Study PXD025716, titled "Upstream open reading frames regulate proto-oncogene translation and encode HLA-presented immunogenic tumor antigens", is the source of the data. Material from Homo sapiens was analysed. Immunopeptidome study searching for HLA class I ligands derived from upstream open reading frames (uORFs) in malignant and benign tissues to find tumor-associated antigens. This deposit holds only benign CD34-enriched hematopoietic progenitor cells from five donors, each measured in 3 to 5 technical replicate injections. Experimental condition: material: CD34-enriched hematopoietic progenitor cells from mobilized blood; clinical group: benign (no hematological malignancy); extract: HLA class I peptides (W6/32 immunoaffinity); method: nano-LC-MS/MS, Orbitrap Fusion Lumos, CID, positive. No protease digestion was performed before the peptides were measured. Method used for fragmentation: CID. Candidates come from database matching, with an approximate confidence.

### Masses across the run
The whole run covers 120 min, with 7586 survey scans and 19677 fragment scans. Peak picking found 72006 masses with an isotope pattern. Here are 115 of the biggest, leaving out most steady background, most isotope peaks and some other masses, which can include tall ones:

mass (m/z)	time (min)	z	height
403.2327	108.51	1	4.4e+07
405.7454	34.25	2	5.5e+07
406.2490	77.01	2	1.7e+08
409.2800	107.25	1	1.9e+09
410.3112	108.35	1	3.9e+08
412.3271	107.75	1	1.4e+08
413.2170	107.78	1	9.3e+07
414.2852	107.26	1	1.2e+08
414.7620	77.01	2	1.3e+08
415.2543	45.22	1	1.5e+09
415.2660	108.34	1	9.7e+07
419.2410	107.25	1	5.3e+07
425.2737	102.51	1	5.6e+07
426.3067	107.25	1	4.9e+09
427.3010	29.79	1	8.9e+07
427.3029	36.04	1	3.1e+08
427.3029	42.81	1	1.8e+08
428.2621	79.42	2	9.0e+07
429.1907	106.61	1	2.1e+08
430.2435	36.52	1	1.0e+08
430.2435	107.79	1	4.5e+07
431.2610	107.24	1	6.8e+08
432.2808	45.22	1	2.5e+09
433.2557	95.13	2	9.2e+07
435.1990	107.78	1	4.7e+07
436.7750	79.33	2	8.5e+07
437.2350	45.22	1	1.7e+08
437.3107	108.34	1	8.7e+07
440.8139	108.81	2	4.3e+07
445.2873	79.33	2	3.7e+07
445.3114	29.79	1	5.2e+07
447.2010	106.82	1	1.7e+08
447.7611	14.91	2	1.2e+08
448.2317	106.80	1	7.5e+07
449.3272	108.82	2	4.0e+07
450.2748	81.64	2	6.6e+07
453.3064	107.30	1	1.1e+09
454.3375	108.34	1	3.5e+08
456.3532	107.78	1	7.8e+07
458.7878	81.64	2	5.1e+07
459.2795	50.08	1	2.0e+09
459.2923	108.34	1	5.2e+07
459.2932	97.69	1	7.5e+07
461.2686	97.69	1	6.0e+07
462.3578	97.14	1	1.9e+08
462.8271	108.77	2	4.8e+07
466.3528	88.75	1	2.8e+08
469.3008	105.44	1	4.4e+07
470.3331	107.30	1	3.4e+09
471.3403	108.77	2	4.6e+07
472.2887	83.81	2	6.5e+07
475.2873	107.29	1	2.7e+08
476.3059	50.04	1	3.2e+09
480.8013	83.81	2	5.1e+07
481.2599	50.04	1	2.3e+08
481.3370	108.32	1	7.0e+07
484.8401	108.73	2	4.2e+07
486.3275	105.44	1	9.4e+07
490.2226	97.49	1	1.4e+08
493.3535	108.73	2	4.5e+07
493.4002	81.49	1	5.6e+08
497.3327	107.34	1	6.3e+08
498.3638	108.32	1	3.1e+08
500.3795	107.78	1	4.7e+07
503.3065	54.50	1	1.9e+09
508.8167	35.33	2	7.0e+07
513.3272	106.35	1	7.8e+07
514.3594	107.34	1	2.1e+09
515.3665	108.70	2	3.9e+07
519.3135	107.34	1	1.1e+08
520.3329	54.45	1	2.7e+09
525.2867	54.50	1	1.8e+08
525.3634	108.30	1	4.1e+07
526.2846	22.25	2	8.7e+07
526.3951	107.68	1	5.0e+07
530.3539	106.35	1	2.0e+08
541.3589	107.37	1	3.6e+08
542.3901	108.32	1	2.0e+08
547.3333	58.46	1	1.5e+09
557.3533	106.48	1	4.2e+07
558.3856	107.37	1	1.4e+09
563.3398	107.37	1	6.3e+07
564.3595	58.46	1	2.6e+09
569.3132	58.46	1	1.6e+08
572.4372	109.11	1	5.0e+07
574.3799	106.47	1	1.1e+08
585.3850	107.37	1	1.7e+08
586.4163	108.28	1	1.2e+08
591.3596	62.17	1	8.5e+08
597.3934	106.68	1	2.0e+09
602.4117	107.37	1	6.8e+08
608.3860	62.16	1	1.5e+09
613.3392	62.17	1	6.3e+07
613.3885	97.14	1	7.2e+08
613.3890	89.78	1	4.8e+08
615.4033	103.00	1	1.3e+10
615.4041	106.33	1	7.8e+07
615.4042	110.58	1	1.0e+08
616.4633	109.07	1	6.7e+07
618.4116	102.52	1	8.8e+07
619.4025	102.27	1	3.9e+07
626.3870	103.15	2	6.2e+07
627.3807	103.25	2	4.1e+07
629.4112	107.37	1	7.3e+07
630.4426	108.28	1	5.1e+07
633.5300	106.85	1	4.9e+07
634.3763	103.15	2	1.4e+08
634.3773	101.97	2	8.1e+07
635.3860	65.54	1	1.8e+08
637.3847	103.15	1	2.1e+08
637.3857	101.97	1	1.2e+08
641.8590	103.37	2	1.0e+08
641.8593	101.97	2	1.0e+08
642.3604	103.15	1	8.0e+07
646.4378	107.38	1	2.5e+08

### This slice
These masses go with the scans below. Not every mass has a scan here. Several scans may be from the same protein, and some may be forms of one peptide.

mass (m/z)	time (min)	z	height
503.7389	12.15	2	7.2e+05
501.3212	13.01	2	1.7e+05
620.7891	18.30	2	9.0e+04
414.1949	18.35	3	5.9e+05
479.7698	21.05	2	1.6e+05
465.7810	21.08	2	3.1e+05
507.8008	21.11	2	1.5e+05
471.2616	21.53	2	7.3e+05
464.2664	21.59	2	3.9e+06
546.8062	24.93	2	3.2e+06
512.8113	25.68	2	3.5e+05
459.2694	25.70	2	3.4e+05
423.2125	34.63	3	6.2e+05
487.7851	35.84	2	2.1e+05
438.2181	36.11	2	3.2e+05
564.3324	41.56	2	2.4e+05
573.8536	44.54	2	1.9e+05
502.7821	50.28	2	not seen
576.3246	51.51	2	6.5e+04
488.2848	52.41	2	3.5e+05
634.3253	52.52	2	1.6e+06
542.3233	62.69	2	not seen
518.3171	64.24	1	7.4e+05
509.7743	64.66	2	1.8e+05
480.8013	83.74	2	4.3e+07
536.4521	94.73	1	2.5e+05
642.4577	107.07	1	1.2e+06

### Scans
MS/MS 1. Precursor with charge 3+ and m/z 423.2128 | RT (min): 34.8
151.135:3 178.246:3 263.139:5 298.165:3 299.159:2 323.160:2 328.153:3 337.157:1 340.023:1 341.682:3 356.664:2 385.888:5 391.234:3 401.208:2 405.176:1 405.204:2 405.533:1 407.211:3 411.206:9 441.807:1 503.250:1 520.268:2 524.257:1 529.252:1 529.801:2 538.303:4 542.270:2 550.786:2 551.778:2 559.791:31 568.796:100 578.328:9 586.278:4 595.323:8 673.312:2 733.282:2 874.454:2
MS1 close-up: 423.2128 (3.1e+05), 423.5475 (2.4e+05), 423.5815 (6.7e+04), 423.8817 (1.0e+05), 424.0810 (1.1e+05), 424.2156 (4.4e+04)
Marked peaks: 263.139 y2 | 298.165 y5 2+ | 328.153 b7-H2O 2+ | 337.157 b7 2+ | 341.682 y6 2+ | 356.664 b8-H2O 2+ | 391.234 y3 | 503.250 b10 2+ | 520.268 y10 2+ | 529.252 b5 | 538.303 y4 | 542.270 int PRGSGS | 551.778 b11 2+ | 559.791 y11-H2O 2+ | 568.796 y11 2+ | 586.278 b6 | 595.323 y5 | 673.312 b7
Hits:
1. MPRGSGSGFKPF	99%
Protein: SAFB-like transcription modulator (SLTM, Q9NWH9)

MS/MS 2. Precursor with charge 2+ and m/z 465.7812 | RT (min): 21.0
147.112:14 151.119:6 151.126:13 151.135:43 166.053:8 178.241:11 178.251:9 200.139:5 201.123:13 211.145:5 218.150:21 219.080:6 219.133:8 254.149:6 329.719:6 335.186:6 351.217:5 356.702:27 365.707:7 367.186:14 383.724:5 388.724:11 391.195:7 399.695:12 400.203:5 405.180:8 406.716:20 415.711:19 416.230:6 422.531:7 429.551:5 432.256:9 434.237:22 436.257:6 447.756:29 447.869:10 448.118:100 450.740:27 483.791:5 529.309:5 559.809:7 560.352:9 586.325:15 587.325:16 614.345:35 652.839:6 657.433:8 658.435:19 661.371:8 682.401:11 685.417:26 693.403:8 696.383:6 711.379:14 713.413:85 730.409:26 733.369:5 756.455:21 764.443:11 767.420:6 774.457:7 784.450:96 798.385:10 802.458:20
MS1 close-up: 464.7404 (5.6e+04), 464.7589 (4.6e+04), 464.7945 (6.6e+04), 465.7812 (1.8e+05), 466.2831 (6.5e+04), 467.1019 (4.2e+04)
Marked peaks: 147.112 y1 | 200.139 y2-H2O | 201.123 y2-NH3 | 218.150 y2 | 383.724 b8-H2O 2+ | 614.345 b6 | 661.371 y7 | 685.417 a7 | 696.383 b7-NH3 | 713.413 b7 | 756.455 a8 | 767.420 b8-NH3 | 774.457 y8 | 784.450 b8
Hits:
1. RILACGVAK	99%
Protein: Thioredoxin-interacting protein (TXNIP, Q9H3M7)

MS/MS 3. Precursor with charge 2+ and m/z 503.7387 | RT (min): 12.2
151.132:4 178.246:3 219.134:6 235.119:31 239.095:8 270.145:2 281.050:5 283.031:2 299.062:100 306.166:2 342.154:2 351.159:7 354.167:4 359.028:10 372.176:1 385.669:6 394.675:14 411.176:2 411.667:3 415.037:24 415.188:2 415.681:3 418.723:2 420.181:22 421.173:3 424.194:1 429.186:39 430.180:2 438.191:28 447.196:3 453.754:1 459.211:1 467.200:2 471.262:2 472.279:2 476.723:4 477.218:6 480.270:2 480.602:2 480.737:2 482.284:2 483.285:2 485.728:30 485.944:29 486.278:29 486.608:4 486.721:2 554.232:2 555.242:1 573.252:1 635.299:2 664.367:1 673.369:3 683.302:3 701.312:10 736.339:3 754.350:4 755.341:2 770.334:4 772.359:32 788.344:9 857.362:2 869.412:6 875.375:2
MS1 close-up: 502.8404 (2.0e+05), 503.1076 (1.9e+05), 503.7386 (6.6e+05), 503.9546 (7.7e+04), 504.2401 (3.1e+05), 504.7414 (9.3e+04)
Marked peaks: 219.134 y2 | 235.119 b2 | 306.166 y3 | 342.154 b6-H2O 2+ | 351.159 b6 2+ | 354.167 b3-H2O | 372.176 b3 | 385.669 b7-H2O 2+ | 394.675 b7 2+ | 429.186 b8-H2O 2+ | 438.191 b8 2+ | 459.211 b4 | 467.200 int HSNQ | 555.242 b5-H2O | 573.252 b5 | 635.299 y6 | 683.302 b6-H2O | 701.312 b6 | 754.350 y7-H2O | 770.334 b7-H2O | 772.359 y7 | 788.344 b7 | 857.362 b8-H2O | 869.412 y8 | 875.375 b8
Hits:
1. HPHSNQSSL	99%
Protein: Forkhead box protein J3 (FOXJ3, Q9UPW0)

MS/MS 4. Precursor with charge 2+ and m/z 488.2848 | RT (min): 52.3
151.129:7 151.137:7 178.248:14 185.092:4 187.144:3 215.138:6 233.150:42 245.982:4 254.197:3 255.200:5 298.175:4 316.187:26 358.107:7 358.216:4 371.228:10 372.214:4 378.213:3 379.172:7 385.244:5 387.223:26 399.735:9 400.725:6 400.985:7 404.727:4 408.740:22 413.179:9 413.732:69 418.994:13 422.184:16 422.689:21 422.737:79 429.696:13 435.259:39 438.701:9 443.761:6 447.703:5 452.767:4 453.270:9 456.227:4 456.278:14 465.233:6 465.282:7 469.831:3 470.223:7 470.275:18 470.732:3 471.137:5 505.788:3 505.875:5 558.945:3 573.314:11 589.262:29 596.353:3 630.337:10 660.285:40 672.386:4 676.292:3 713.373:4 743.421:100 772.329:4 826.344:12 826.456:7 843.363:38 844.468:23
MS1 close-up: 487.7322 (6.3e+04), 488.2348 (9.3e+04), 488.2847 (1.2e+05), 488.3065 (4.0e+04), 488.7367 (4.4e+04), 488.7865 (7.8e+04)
Marked peaks: 215.138 y2-H2O | 233.150 y2 | 372.214 b7 2+ | 385.244 y4-H2O | 413.732 b8-H2O 2+ | 422.737 b8 2+ | 443.761 y8-H2O 2+ | 452.767 y8 2+ | 573.314 b5 | 630.337 b6 | 672.386 int PRTFGL | 743.421 b7 | 826.456 b8-H2O | 844.468 b8
Hits:
1. APRTFGLTL	99%
Protein: Peroxisomal bifunctional enzyme (EHHADH, Q08426)

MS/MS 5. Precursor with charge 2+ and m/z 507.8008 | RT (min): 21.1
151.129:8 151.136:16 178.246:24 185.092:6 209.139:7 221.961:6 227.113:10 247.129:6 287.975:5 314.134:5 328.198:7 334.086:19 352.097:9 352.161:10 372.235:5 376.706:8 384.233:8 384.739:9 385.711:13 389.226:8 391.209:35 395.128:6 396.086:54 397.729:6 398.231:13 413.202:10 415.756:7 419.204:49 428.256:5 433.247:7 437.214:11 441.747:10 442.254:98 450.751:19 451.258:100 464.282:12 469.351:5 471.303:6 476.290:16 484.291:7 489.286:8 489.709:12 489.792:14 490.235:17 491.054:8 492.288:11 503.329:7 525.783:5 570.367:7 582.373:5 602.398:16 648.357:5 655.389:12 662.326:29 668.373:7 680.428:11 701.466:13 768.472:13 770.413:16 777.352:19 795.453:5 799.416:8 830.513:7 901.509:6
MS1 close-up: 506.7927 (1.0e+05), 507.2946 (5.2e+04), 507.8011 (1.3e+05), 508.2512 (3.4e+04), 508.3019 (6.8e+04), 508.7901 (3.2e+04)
Marked peaks: 185.092 b2 | 314.134 b3 | 372.235 int RSK | 413.202 b4 | 415.756 y7 2+ | 433.247 b8-H2O 2+ | 442.254 b8 2+ | 464.282 y8 2+ | 471.303 int VRSK | 503.329 y4 | 602.398 y5 | 668.373 b6 | 701.466 y6 | 830.513 y7
Hits:
1. SPEVVRSKL	99%
Protein: Zinc finger CCCH domain-containing protein 13 (ZC3H13, Q5T200)

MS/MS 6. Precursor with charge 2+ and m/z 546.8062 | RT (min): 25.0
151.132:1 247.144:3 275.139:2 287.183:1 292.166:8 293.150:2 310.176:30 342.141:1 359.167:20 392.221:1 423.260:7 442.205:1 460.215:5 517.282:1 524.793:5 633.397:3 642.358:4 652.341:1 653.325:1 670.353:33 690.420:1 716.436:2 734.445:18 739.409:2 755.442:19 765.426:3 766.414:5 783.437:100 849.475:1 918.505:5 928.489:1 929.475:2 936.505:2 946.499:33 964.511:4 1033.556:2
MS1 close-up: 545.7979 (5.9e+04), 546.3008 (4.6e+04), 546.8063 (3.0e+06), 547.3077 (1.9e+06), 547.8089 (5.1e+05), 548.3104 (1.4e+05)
Marked peaks: 292.166 y2-H2O | 293.150 y2-NH3 | 310.176 y2 | 342.141 b3-NH3 | 359.167 b3 | 392.221 b7 2+ | 423.260 y3 | 442.205 b4-H2O | 460.215 b4 | 633.397 y5 | 642.358 a6 | 652.341 b6-H2O | 653.325 b6-NH3 | 670.353 b6 | 716.436 y6-H2O | 734.445 y6 | 755.442 a7 | 765.426 b7-H2O | 766.414 b7-NH3 | 783.437 b7 | 849.475 y7 | 918.505 a8 | 928.489 b8-H2O | 929.475 b8-NH3 | 936.505 y8 | 946.499 b8
Hits:
1. RSDTPLIYK	99%
Protein: Isoleucine--tRNA ligase, cytoplasmic (IARS1, P41252)

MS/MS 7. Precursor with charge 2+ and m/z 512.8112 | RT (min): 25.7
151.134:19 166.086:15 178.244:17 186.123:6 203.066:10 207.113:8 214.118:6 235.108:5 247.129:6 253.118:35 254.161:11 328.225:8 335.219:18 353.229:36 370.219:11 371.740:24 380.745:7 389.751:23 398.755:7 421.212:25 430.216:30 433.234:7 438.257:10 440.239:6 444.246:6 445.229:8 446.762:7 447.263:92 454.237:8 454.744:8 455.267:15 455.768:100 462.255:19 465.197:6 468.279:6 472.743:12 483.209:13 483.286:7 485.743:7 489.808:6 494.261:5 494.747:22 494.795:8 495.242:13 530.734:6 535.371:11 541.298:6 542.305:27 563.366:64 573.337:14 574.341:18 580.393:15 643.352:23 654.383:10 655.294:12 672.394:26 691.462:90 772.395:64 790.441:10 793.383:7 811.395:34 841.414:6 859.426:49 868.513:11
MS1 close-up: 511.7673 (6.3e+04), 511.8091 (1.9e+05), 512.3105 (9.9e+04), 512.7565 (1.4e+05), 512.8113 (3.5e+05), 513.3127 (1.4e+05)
Marked peaks: 247.129 y2 | 254.161 b2 | 335.219 b3-H2O | 353.229 b3 | 380.745 b7-H2O 2+ | 389.751 b7 2+ | 438.257 b8-H2O 2+ | 444.246 y4-H2O | 445.229 y4-NH3 | 447.263 b8 2+ | 462.255 y4 | 535.371 a5 | 541.298 int PIKSD | 563.366 b5 | 654.383 y6-H2O | 672.394 y6 | 691.462 b6 | 868.513 y8
Hits:
1. RPVPIKSDL	99%
Protein: Zinc finger MIZ domain-containing protein 1 (ZMIZ1, Q9ULJ6)
Probably co-isolated: NVRTATESF/2 at m/z 512.76, with 166.086 y1 | 214.118 b2 | 253.118 y2 | 370.219 b3 | 483.209 y4 | 542.305 b5 | 643.352 b6 | 655.294 y6 | 772.395 b7 | 811.395 y7 | 859.426 b8

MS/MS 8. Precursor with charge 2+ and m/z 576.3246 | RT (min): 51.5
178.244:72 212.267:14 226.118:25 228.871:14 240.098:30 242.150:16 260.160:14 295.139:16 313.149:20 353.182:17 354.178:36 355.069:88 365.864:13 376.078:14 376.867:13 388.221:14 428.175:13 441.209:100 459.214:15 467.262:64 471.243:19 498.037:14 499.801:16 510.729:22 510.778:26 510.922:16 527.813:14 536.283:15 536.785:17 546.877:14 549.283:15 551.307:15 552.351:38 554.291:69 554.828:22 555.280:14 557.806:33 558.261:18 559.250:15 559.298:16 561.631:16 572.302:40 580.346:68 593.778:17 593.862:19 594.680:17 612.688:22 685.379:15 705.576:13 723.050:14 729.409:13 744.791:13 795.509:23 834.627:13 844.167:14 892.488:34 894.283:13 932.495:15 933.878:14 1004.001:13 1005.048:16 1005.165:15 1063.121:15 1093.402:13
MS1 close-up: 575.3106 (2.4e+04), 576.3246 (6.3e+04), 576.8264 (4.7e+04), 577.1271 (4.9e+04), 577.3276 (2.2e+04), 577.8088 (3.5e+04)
Marked peaks: 242.150 y2-H2O | 260.160 y2 | 295.139 int PSQ-H2O | 313.149 int PSQ | 354.178 int PQQ | 388.221 y3 | 441.209 int PSQQ | 467.262 b4 | 552.351 a5 | 554.291 y5-H2O | 555.280 y5-NH3 | 572.302 y5 | 580.346 b5 | 685.379 y6 | 892.488 b8
Hits:
1. LPQQLPSQQL	85%
Protein: La-related protein 1 (LARP1, Q6PKG0)

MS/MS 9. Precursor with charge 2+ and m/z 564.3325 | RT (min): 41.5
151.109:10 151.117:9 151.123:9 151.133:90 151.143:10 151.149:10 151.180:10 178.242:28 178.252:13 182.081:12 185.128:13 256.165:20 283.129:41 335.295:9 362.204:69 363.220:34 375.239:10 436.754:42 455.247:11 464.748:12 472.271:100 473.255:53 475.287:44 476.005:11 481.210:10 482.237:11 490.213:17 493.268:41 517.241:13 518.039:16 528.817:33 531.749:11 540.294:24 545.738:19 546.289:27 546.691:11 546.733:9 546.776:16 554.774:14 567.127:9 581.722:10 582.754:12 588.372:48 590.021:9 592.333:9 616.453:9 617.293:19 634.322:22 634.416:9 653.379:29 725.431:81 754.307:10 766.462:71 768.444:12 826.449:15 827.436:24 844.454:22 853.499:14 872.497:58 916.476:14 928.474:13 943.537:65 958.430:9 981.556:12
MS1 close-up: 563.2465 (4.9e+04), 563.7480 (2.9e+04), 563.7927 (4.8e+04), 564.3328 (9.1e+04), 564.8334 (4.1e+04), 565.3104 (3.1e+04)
Marked peaks: 185.128 b2 | 256.165 b3 | 362.204 y3 | 363.220 y6 2+ | 436.754 y7 2+ | 472.271 y8 2+ | 475.287 y4 | 528.817 y9 2+ | 540.294 b5 | 588.372 y5 | 653.379 b6 | 725.431 y6 | 766.462 b7 | 853.499 b8 | 872.497 y7 | 943.537 y8 | 981.556 b9
Hits:
1. ALAFHLISQK	99%
Protein: Epidermal growth factor receptor substrate 15 (EPS15, P42566)

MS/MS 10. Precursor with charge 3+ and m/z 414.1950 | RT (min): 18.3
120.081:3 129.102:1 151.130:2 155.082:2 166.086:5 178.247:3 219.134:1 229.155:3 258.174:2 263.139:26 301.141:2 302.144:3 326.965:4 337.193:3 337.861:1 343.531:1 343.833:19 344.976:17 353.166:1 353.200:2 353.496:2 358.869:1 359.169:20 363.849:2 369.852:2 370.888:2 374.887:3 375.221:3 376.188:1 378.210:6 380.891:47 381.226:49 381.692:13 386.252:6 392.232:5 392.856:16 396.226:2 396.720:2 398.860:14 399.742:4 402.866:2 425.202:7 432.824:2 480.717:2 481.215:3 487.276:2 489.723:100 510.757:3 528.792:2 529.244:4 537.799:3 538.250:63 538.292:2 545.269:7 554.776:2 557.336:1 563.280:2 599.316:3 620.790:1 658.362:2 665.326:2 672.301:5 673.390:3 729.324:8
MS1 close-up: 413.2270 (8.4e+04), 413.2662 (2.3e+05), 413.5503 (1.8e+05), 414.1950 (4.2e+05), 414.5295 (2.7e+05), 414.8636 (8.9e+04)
Marked peaks: 120.081 imm(F) | 166.086 y1 | 263.139 y2 | 425.202 b8 2+ | 480.717 b9-H2O 2+ | 489.723 b9 2+ | 529.244 b10-H2O 2+ | 538.250 b10 2+ | 620.790 precursor 2+
Hits:
1. SPGRHEGQEPF	90%
Protein: Tripeptidyl-peptidase 1 (TPP1, O14773)

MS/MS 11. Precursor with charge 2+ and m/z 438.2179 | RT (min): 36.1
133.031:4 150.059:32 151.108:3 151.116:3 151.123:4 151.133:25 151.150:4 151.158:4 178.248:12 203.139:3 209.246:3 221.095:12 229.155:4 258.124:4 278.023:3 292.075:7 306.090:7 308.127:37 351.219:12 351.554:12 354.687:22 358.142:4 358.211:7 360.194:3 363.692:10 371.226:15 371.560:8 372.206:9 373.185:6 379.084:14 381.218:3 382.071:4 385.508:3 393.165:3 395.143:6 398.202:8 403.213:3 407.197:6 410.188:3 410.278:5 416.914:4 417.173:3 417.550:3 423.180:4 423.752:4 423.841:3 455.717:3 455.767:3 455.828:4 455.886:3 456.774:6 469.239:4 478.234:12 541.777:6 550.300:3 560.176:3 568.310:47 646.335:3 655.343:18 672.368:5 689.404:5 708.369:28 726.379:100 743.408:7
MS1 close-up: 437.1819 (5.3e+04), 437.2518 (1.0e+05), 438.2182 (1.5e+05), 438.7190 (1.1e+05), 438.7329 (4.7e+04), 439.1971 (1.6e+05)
Marked peaks: 150.059 y1 | 221.095 y2 | 308.127 y3 | 398.202 b5 | 407.197 y4 | 469.239 b6 | 478.234 y5 | 550.300 b7-H2O | 568.310 b7 | 655.343 b8 | 708.369 b9-H2O | 726.379 b9
Hits:
1. TPAGAAVSAM	98%
Protein: Alpha-adducin (ADD1, P35611)

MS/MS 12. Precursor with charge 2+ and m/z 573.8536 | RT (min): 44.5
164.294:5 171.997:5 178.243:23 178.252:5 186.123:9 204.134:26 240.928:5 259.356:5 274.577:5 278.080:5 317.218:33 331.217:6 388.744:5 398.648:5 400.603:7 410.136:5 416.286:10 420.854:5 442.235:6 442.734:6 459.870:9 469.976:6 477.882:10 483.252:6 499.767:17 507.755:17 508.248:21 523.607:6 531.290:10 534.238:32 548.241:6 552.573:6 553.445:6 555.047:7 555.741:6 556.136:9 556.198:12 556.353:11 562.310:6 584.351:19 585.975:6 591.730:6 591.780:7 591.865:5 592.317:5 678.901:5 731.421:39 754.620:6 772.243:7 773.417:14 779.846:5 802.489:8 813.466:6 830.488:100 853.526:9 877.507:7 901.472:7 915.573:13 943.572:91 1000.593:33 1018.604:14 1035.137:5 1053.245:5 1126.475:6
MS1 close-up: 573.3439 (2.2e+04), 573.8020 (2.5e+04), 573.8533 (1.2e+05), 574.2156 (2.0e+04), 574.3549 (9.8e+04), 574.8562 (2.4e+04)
Marked peaks: 186.123 y2-H2O | 204.134 y2 | 317.218 y3 | 416.286 y4 | 556.353 a5 | 584.351 b5 | 731.421 b6 | 802.489 a7 | 813.466 b7-NH3 | 830.488 b7 | 877.507 y8 | 915.573 a8 | 943.572 b8 | 1000.593 b9
Hits:
1. RLSNIFVIGK	99%
Protein: Small ribosomal subunit protein eS4, X isoform (RPS4X, P62701)

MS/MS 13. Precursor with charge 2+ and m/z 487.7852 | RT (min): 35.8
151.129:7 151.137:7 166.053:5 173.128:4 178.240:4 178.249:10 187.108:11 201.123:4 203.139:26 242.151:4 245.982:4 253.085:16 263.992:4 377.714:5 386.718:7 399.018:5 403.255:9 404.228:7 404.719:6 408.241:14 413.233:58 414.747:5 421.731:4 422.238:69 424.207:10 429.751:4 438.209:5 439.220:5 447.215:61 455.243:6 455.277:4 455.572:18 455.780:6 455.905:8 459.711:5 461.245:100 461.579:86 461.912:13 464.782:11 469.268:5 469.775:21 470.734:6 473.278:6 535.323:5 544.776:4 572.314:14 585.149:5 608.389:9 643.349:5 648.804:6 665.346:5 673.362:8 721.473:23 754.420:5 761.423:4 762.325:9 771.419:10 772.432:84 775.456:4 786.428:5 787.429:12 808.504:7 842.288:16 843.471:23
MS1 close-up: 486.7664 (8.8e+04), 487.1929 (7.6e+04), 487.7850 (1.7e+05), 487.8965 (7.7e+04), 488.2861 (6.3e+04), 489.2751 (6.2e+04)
Marked peaks: 203.139 y2 | 377.714 b7-H2O 2+ | 386.718 b7 2+ | 403.255 y4 | 413.233 b8-H2O 2+ | 422.238 b8 2+ | 572.314 b5 | 673.362 b6 | 754.420 b7-H2O | 772.432 b7 | 843.471 b8
Hits:
1. SSRLQTVAL	90%
Protein: Nuclear receptor-interacting protein 1 (NRIP1, P48552)

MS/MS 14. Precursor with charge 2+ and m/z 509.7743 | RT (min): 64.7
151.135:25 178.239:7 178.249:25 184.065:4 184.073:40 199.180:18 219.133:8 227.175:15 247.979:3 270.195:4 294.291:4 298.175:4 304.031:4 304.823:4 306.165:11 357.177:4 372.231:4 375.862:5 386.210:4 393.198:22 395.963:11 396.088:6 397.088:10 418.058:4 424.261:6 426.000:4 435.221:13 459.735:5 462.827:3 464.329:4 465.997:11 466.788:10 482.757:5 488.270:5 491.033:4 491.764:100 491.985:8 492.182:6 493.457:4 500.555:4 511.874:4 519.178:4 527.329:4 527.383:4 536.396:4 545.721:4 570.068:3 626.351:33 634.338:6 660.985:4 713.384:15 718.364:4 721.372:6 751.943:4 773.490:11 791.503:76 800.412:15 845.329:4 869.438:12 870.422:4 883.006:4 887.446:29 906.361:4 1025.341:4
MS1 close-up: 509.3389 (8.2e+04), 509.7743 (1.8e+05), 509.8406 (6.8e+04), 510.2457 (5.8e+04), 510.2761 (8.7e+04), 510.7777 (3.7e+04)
Marked peaks: 219.133 y2 | 298.175 b3 | 306.165 y3 | 393.198 y4 | 488.270 y5-H2O | 626.351 b6 | 634.338 y6 | 713.384 b7 | 721.372 y7 | 800.412 b8 | 869.438 b9-H2O | 870.422 b9-NH3 | 887.446 b9
Hits:
1. SPLSQLSSSL	99%
Protein: Ubiquitin-associated protein 2 (UBAP2, Q5T6F2)

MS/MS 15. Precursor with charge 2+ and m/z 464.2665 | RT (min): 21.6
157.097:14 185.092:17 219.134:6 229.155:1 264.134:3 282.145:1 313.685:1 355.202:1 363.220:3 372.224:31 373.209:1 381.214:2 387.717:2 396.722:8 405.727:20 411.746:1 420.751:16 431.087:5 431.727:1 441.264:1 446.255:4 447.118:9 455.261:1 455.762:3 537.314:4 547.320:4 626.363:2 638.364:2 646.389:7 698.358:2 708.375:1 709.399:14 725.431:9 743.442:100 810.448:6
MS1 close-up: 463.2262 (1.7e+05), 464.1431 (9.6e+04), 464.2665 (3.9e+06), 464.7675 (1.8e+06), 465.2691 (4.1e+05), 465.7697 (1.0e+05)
Marked peaks: 157.097 a2 | 185.092 b2 | 219.134 y2 | 264.134 b3-H2O | 282.145 b3 | 355.202 b7 2+ | 363.220 y7-H2O 2+ | 372.224 y7 2+ | 373.209 y4-H2O | 381.214 b4 | 396.722 b8-H2O 2+ | 405.727 b8 2+ | 411.746 y8-H2O 2+ | 420.751 y8 2+ | 455.261 precursor-H2O 2+ | 537.314 b5 | 547.320 y5 | 626.363 int PVRTAT | 638.364 b6 | 646.389 y6 | 709.399 b7 | 725.431 y7-H2O | 743.442 y7 | 810.448 b8
Hits:
1. SPPVRTATV	99%
Protein: Bridging integrator 2 (BIN2, Q9UBW5)

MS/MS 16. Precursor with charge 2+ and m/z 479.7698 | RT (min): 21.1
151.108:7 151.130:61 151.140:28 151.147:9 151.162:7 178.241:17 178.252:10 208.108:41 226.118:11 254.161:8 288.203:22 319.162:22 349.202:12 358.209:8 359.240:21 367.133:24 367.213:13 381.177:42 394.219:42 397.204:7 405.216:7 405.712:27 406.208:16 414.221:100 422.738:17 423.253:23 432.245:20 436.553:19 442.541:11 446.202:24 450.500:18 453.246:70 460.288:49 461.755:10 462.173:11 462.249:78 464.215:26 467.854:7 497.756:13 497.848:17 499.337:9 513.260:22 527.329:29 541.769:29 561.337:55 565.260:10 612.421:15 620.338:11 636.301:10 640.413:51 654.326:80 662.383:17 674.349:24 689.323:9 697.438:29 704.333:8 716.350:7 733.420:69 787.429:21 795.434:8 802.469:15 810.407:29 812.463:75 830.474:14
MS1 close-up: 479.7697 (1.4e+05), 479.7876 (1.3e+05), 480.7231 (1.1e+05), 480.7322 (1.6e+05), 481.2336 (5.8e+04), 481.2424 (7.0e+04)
Marked peaks: 208.108 b2-H2O | 226.118 b2 | 288.203 y2 | 358.209 y7-H2O 2+ | 359.240 y3 | 367.213 y7 2+ | 381.177 b4-NH3 | 405.216 b8-H2O 2+ | 405.712 b8-NH3 2+ | 414.221 b8 2+ | 460.288 y4 | 561.337 y5 | 662.383 y6 | 733.420 y7 | 810.407 b8-NH3 | 812.463 y8-H2O | 830.474 y8
Hits:
1. QPATTTARL	99%
Protein: Protein MTSS 2 (MTSS2, Q765P7)
Probably co-isolated: RIASVLGDK/2 at m/z 479.79, with 319.162 y3 | 432.245 y4 | 527.329 b5 | 640.413 b6 | 697.438 b7 | 802.469 y8

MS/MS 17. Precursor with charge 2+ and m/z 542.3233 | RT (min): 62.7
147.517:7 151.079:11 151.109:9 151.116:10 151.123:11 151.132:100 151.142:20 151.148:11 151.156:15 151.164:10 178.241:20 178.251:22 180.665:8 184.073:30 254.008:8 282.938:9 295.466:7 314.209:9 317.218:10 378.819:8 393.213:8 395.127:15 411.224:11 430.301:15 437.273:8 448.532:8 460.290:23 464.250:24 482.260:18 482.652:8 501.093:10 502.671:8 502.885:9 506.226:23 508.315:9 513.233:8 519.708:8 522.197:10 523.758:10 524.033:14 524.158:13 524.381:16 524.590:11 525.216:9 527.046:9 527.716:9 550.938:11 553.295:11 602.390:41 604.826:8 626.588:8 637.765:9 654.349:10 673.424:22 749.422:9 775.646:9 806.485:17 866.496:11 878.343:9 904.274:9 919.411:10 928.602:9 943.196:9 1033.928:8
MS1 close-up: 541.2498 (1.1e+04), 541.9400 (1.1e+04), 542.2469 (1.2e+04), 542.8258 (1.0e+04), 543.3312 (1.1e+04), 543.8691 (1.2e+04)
Marked peaks: 314.209 int TIV | 317.218 y3 | 393.213 b4-H2O | 411.224 b4 | 430.301 y4 | 437.273 y9 2+ | 464.250 b5-H2O | 482.260 b5 | 553.295 b6 | 602.390 y6 | 654.349 b7 | 673.424 y7 | 749.422 b8-H2O | 866.496 b9
Hits:
1. [Gln->pyro-Glu]-QVLSAATIVAK	99%
Protein: Talin-1 (TLN1, Q9Y490) (or a close relative)

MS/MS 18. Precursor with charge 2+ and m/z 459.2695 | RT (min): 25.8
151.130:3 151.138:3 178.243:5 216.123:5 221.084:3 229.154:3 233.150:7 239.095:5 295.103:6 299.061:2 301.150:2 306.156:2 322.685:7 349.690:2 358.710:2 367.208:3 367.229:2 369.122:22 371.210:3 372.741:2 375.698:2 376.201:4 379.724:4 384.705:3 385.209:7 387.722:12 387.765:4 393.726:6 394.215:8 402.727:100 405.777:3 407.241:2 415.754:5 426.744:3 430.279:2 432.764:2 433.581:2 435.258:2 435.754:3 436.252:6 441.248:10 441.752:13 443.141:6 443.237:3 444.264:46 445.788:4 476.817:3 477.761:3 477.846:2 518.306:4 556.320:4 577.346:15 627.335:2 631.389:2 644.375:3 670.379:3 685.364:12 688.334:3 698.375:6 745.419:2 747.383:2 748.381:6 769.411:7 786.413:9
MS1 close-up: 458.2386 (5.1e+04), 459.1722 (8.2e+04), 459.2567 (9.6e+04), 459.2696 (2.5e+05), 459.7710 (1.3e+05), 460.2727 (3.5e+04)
Marked peaks: 322.685 b5 2+ | 349.690 b6-NH3 2+ | 358.710 y6-NH3 2+ | 367.229 y6 2+ | 385.209 b7-NH3 2+ | 393.726 b7 2+ | 407.241 y7-NH3 2+ | 415.754 y7 2+ | 430.279 y4 | 577.346 y5 | 627.335 b5-NH3 | 644.375 b5 | 698.375 b6-NH3 | 769.411 b7-NH3
Hits:
1. SPRFRAAL	99%
Protein: Arf-GAP with coiled-coil, ANK repeat and PH domain-containing protein 2 (ACAP2, Q15057)

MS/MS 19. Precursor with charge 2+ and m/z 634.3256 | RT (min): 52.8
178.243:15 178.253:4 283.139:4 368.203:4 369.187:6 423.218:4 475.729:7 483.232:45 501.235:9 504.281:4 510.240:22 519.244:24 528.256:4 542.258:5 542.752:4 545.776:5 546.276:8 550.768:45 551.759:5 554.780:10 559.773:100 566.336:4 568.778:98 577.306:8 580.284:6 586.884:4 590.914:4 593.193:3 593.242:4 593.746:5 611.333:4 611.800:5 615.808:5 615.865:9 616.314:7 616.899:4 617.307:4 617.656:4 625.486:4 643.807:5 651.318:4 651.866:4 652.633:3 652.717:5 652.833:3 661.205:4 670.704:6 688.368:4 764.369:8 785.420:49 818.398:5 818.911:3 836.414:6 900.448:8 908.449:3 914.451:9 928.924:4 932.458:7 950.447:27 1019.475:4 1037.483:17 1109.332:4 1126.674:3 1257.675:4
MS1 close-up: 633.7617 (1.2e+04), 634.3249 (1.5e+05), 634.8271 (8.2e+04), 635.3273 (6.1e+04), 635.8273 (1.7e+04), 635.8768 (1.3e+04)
Marked peaks: 368.203 b3 | 369.187 int PRD | 475.729 b8 2+ | 483.232 b4 | 504.281 y4 | 510.240 b9-H2O 2+ | 519.244 b9 2+ | 559.773 b10-H2O 2+ | 568.778 b10 2+ | 577.306 y10 2+ | 580.284 b5 | 688.368 y6 | 764.369 b7 | 785.420 y7 | 900.448 y8 | 950.447 b8 | 1019.475 b9-H2O | 1037.483 b9
Hits:
1. NPRDPPSWSVL	99%
Protein: Talin-1 (TLN1, Q9Y490)

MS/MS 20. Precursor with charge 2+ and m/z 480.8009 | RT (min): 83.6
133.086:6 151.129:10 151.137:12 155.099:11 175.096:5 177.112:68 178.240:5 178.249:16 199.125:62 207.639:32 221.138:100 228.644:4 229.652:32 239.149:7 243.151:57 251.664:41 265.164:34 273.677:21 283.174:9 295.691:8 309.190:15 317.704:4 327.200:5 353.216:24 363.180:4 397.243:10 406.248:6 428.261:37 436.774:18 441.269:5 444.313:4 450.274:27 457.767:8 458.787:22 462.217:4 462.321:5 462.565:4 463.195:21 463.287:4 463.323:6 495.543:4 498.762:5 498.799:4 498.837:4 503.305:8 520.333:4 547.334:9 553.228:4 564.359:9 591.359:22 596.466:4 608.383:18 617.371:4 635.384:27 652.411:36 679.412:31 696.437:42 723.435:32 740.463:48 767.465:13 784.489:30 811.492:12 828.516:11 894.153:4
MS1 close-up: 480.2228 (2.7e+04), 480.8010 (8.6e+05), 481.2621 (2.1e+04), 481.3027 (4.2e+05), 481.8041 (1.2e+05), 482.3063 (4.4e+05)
Marked peaks: no assignments
Hits: no peptide assigned

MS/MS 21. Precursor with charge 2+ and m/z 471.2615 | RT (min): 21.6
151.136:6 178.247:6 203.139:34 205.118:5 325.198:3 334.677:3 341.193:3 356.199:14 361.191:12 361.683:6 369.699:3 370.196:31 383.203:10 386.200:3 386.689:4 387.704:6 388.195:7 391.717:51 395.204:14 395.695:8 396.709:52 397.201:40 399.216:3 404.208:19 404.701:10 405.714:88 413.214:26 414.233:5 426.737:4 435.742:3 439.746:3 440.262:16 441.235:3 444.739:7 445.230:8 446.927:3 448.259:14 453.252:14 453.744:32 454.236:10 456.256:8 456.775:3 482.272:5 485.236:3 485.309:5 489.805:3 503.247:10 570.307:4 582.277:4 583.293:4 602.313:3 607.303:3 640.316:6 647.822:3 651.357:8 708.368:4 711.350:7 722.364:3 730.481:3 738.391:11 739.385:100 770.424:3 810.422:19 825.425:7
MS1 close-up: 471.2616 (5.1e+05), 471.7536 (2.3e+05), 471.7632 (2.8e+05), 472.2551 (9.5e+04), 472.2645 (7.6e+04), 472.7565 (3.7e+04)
Marked peaks: 203.139 y2 | 325.198 b3 | 361.191 b8-H2O 2+ | 361.683 b8-NH3 2+ | 370.196 b8 2+ | 396.709 b9-H2O 2+ | 397.201 b9-NH3 2+ | 405.714 b9 2+ | 426.737 y9-H2O 2+ | 435.742 y9 2+ | 583.293 b6 | 640.316 b7 | 722.364 b8-NH3 | 739.385 b8 | 810.422 b9
Hits:
1. APRNGSGVAL	99%
Protein: Endonuclease/exonuclease/phosphatase family domain-containing protein 1 (EEPD1, Q7L9B9)
Probably co-isolated: SPRVPNSSV/2 at m/z 471.75, with 205.118 y2 | 341.193 b3 | 440.262 b4 | 503.247 y5 | 602.313 y6 | 651.357 b6 | 738.391 b7 | 825.425 b8

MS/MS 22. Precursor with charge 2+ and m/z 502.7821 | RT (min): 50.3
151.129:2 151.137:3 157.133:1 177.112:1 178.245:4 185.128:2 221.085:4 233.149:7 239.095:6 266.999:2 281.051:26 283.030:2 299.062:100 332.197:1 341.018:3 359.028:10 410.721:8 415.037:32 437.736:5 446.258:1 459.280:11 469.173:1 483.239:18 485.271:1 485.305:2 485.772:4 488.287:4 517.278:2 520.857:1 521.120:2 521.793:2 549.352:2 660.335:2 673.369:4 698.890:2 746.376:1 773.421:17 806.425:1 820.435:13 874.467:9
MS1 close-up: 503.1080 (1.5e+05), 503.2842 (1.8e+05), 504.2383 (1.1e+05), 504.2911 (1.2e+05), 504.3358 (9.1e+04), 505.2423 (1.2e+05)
Marked peaks: 157.133 a2 | 185.128 b2 | 332.197 b3 | 410.721 y7 2+ | 488.287 y4 | 517.278 b5 | 673.369 y6 | 820.435 y7
Hits:
1. ALFGQPPFK	90%
Protein: Isoleucine--tRNA ligase, cytoplasmic (IARS1, P41252)

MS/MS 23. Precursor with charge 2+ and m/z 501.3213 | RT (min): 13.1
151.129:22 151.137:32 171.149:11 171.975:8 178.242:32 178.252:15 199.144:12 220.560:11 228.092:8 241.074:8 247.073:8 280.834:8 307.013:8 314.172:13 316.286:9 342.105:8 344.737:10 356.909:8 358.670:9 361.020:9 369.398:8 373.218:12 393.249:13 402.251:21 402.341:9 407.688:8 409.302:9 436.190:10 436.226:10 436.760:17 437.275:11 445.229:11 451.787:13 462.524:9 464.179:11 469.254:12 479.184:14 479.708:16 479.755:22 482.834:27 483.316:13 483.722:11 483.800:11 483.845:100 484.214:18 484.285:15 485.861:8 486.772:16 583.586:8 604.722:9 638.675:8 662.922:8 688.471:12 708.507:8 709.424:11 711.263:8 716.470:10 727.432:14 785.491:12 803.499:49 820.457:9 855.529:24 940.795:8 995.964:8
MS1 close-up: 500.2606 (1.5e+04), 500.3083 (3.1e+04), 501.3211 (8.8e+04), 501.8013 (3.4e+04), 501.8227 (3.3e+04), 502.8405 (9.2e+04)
Marked peaks: 171.149 a2 | 199.144 b2 | 314.172 b3 | 344.737 y6 2+ | 393.249 y7-H2O 2+ | 402.251 y7 2+ | 451.787 y8 2+ | 688.471 y6 | 709.424 b7-H2O | 727.432 b7 | 785.491 y7-H2O | 803.499 y7 | 855.529 b8
Hits:
1. VVDAKTLKK	99%
Protein: X-ray repair cross-complementing protein 5 (XRCC5, P13010)

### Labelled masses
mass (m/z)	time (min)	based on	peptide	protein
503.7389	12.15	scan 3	HPHSNQSSL	FOXJ3
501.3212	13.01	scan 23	VVDAKTLKK	XRCC5
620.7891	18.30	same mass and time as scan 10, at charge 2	SPGRHEGQEPF	TPP1
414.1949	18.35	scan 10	SPGRHEGQEPF	TPP1
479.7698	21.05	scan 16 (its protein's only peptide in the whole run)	QPATTTARL	MTSS2 (rests on one peptide)
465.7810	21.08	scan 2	RILACGVAK	TXNIP
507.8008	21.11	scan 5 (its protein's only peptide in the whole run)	SPEVVRSKL	ZC3H13 (rests on one peptide)
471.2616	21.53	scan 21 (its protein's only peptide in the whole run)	APRNGSGVAL	EEPD1 (rests on one peptide)
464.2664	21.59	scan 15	SPPVRTATV	BIN2
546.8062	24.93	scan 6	RSDTPLIYK	IARS1
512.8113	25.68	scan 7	RPVPIKSDL	ZMIZ1
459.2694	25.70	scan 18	SPRFRAAL	ACAP2
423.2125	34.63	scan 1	MPRGSGSGFKPF	SLTM
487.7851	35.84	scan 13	SSRLQTVAL	NRIP1
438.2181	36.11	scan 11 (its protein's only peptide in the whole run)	TPAGAAVSAM	ADD1 (rests on one peptide)
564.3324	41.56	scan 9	ALAFHLISQK	EPS15
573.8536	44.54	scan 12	RLSNIFVIGK	RPS4X
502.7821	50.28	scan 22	ALFGQPPFK	IARS1
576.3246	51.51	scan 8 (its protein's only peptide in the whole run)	LPQQLPSQQL	LARP1 (rests on one peptide)
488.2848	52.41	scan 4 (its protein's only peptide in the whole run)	APRTFGLTL	EHHADH (rests on one peptide)
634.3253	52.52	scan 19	NPRDPPSWSVL	TLN1
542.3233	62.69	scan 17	[Gln->pyro-Glu]-QVLSAATIVAK	TLN1 (or a close relative)
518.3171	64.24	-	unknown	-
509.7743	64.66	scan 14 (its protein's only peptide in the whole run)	SPLSQLSSSL	UBAP2 (rests on one peptide)
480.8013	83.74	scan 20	unknown	-
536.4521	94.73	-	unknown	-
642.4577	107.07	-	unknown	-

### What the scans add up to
- Scans 6 and 22: 2 peptides of Isoleucine--tRNA ligase, cytoplasmic (IARS1, P41252). These scans cover residues 402-410 and 577-585 of its 1262 residues.
- Scans 17 and 19: 2 peptides of Talin-1 (TLN1, Q9Y490). These scans cover residues 1490-1500 and 1623-1633 of its 2541 residues. 1 of the peptides could also come from a close relative.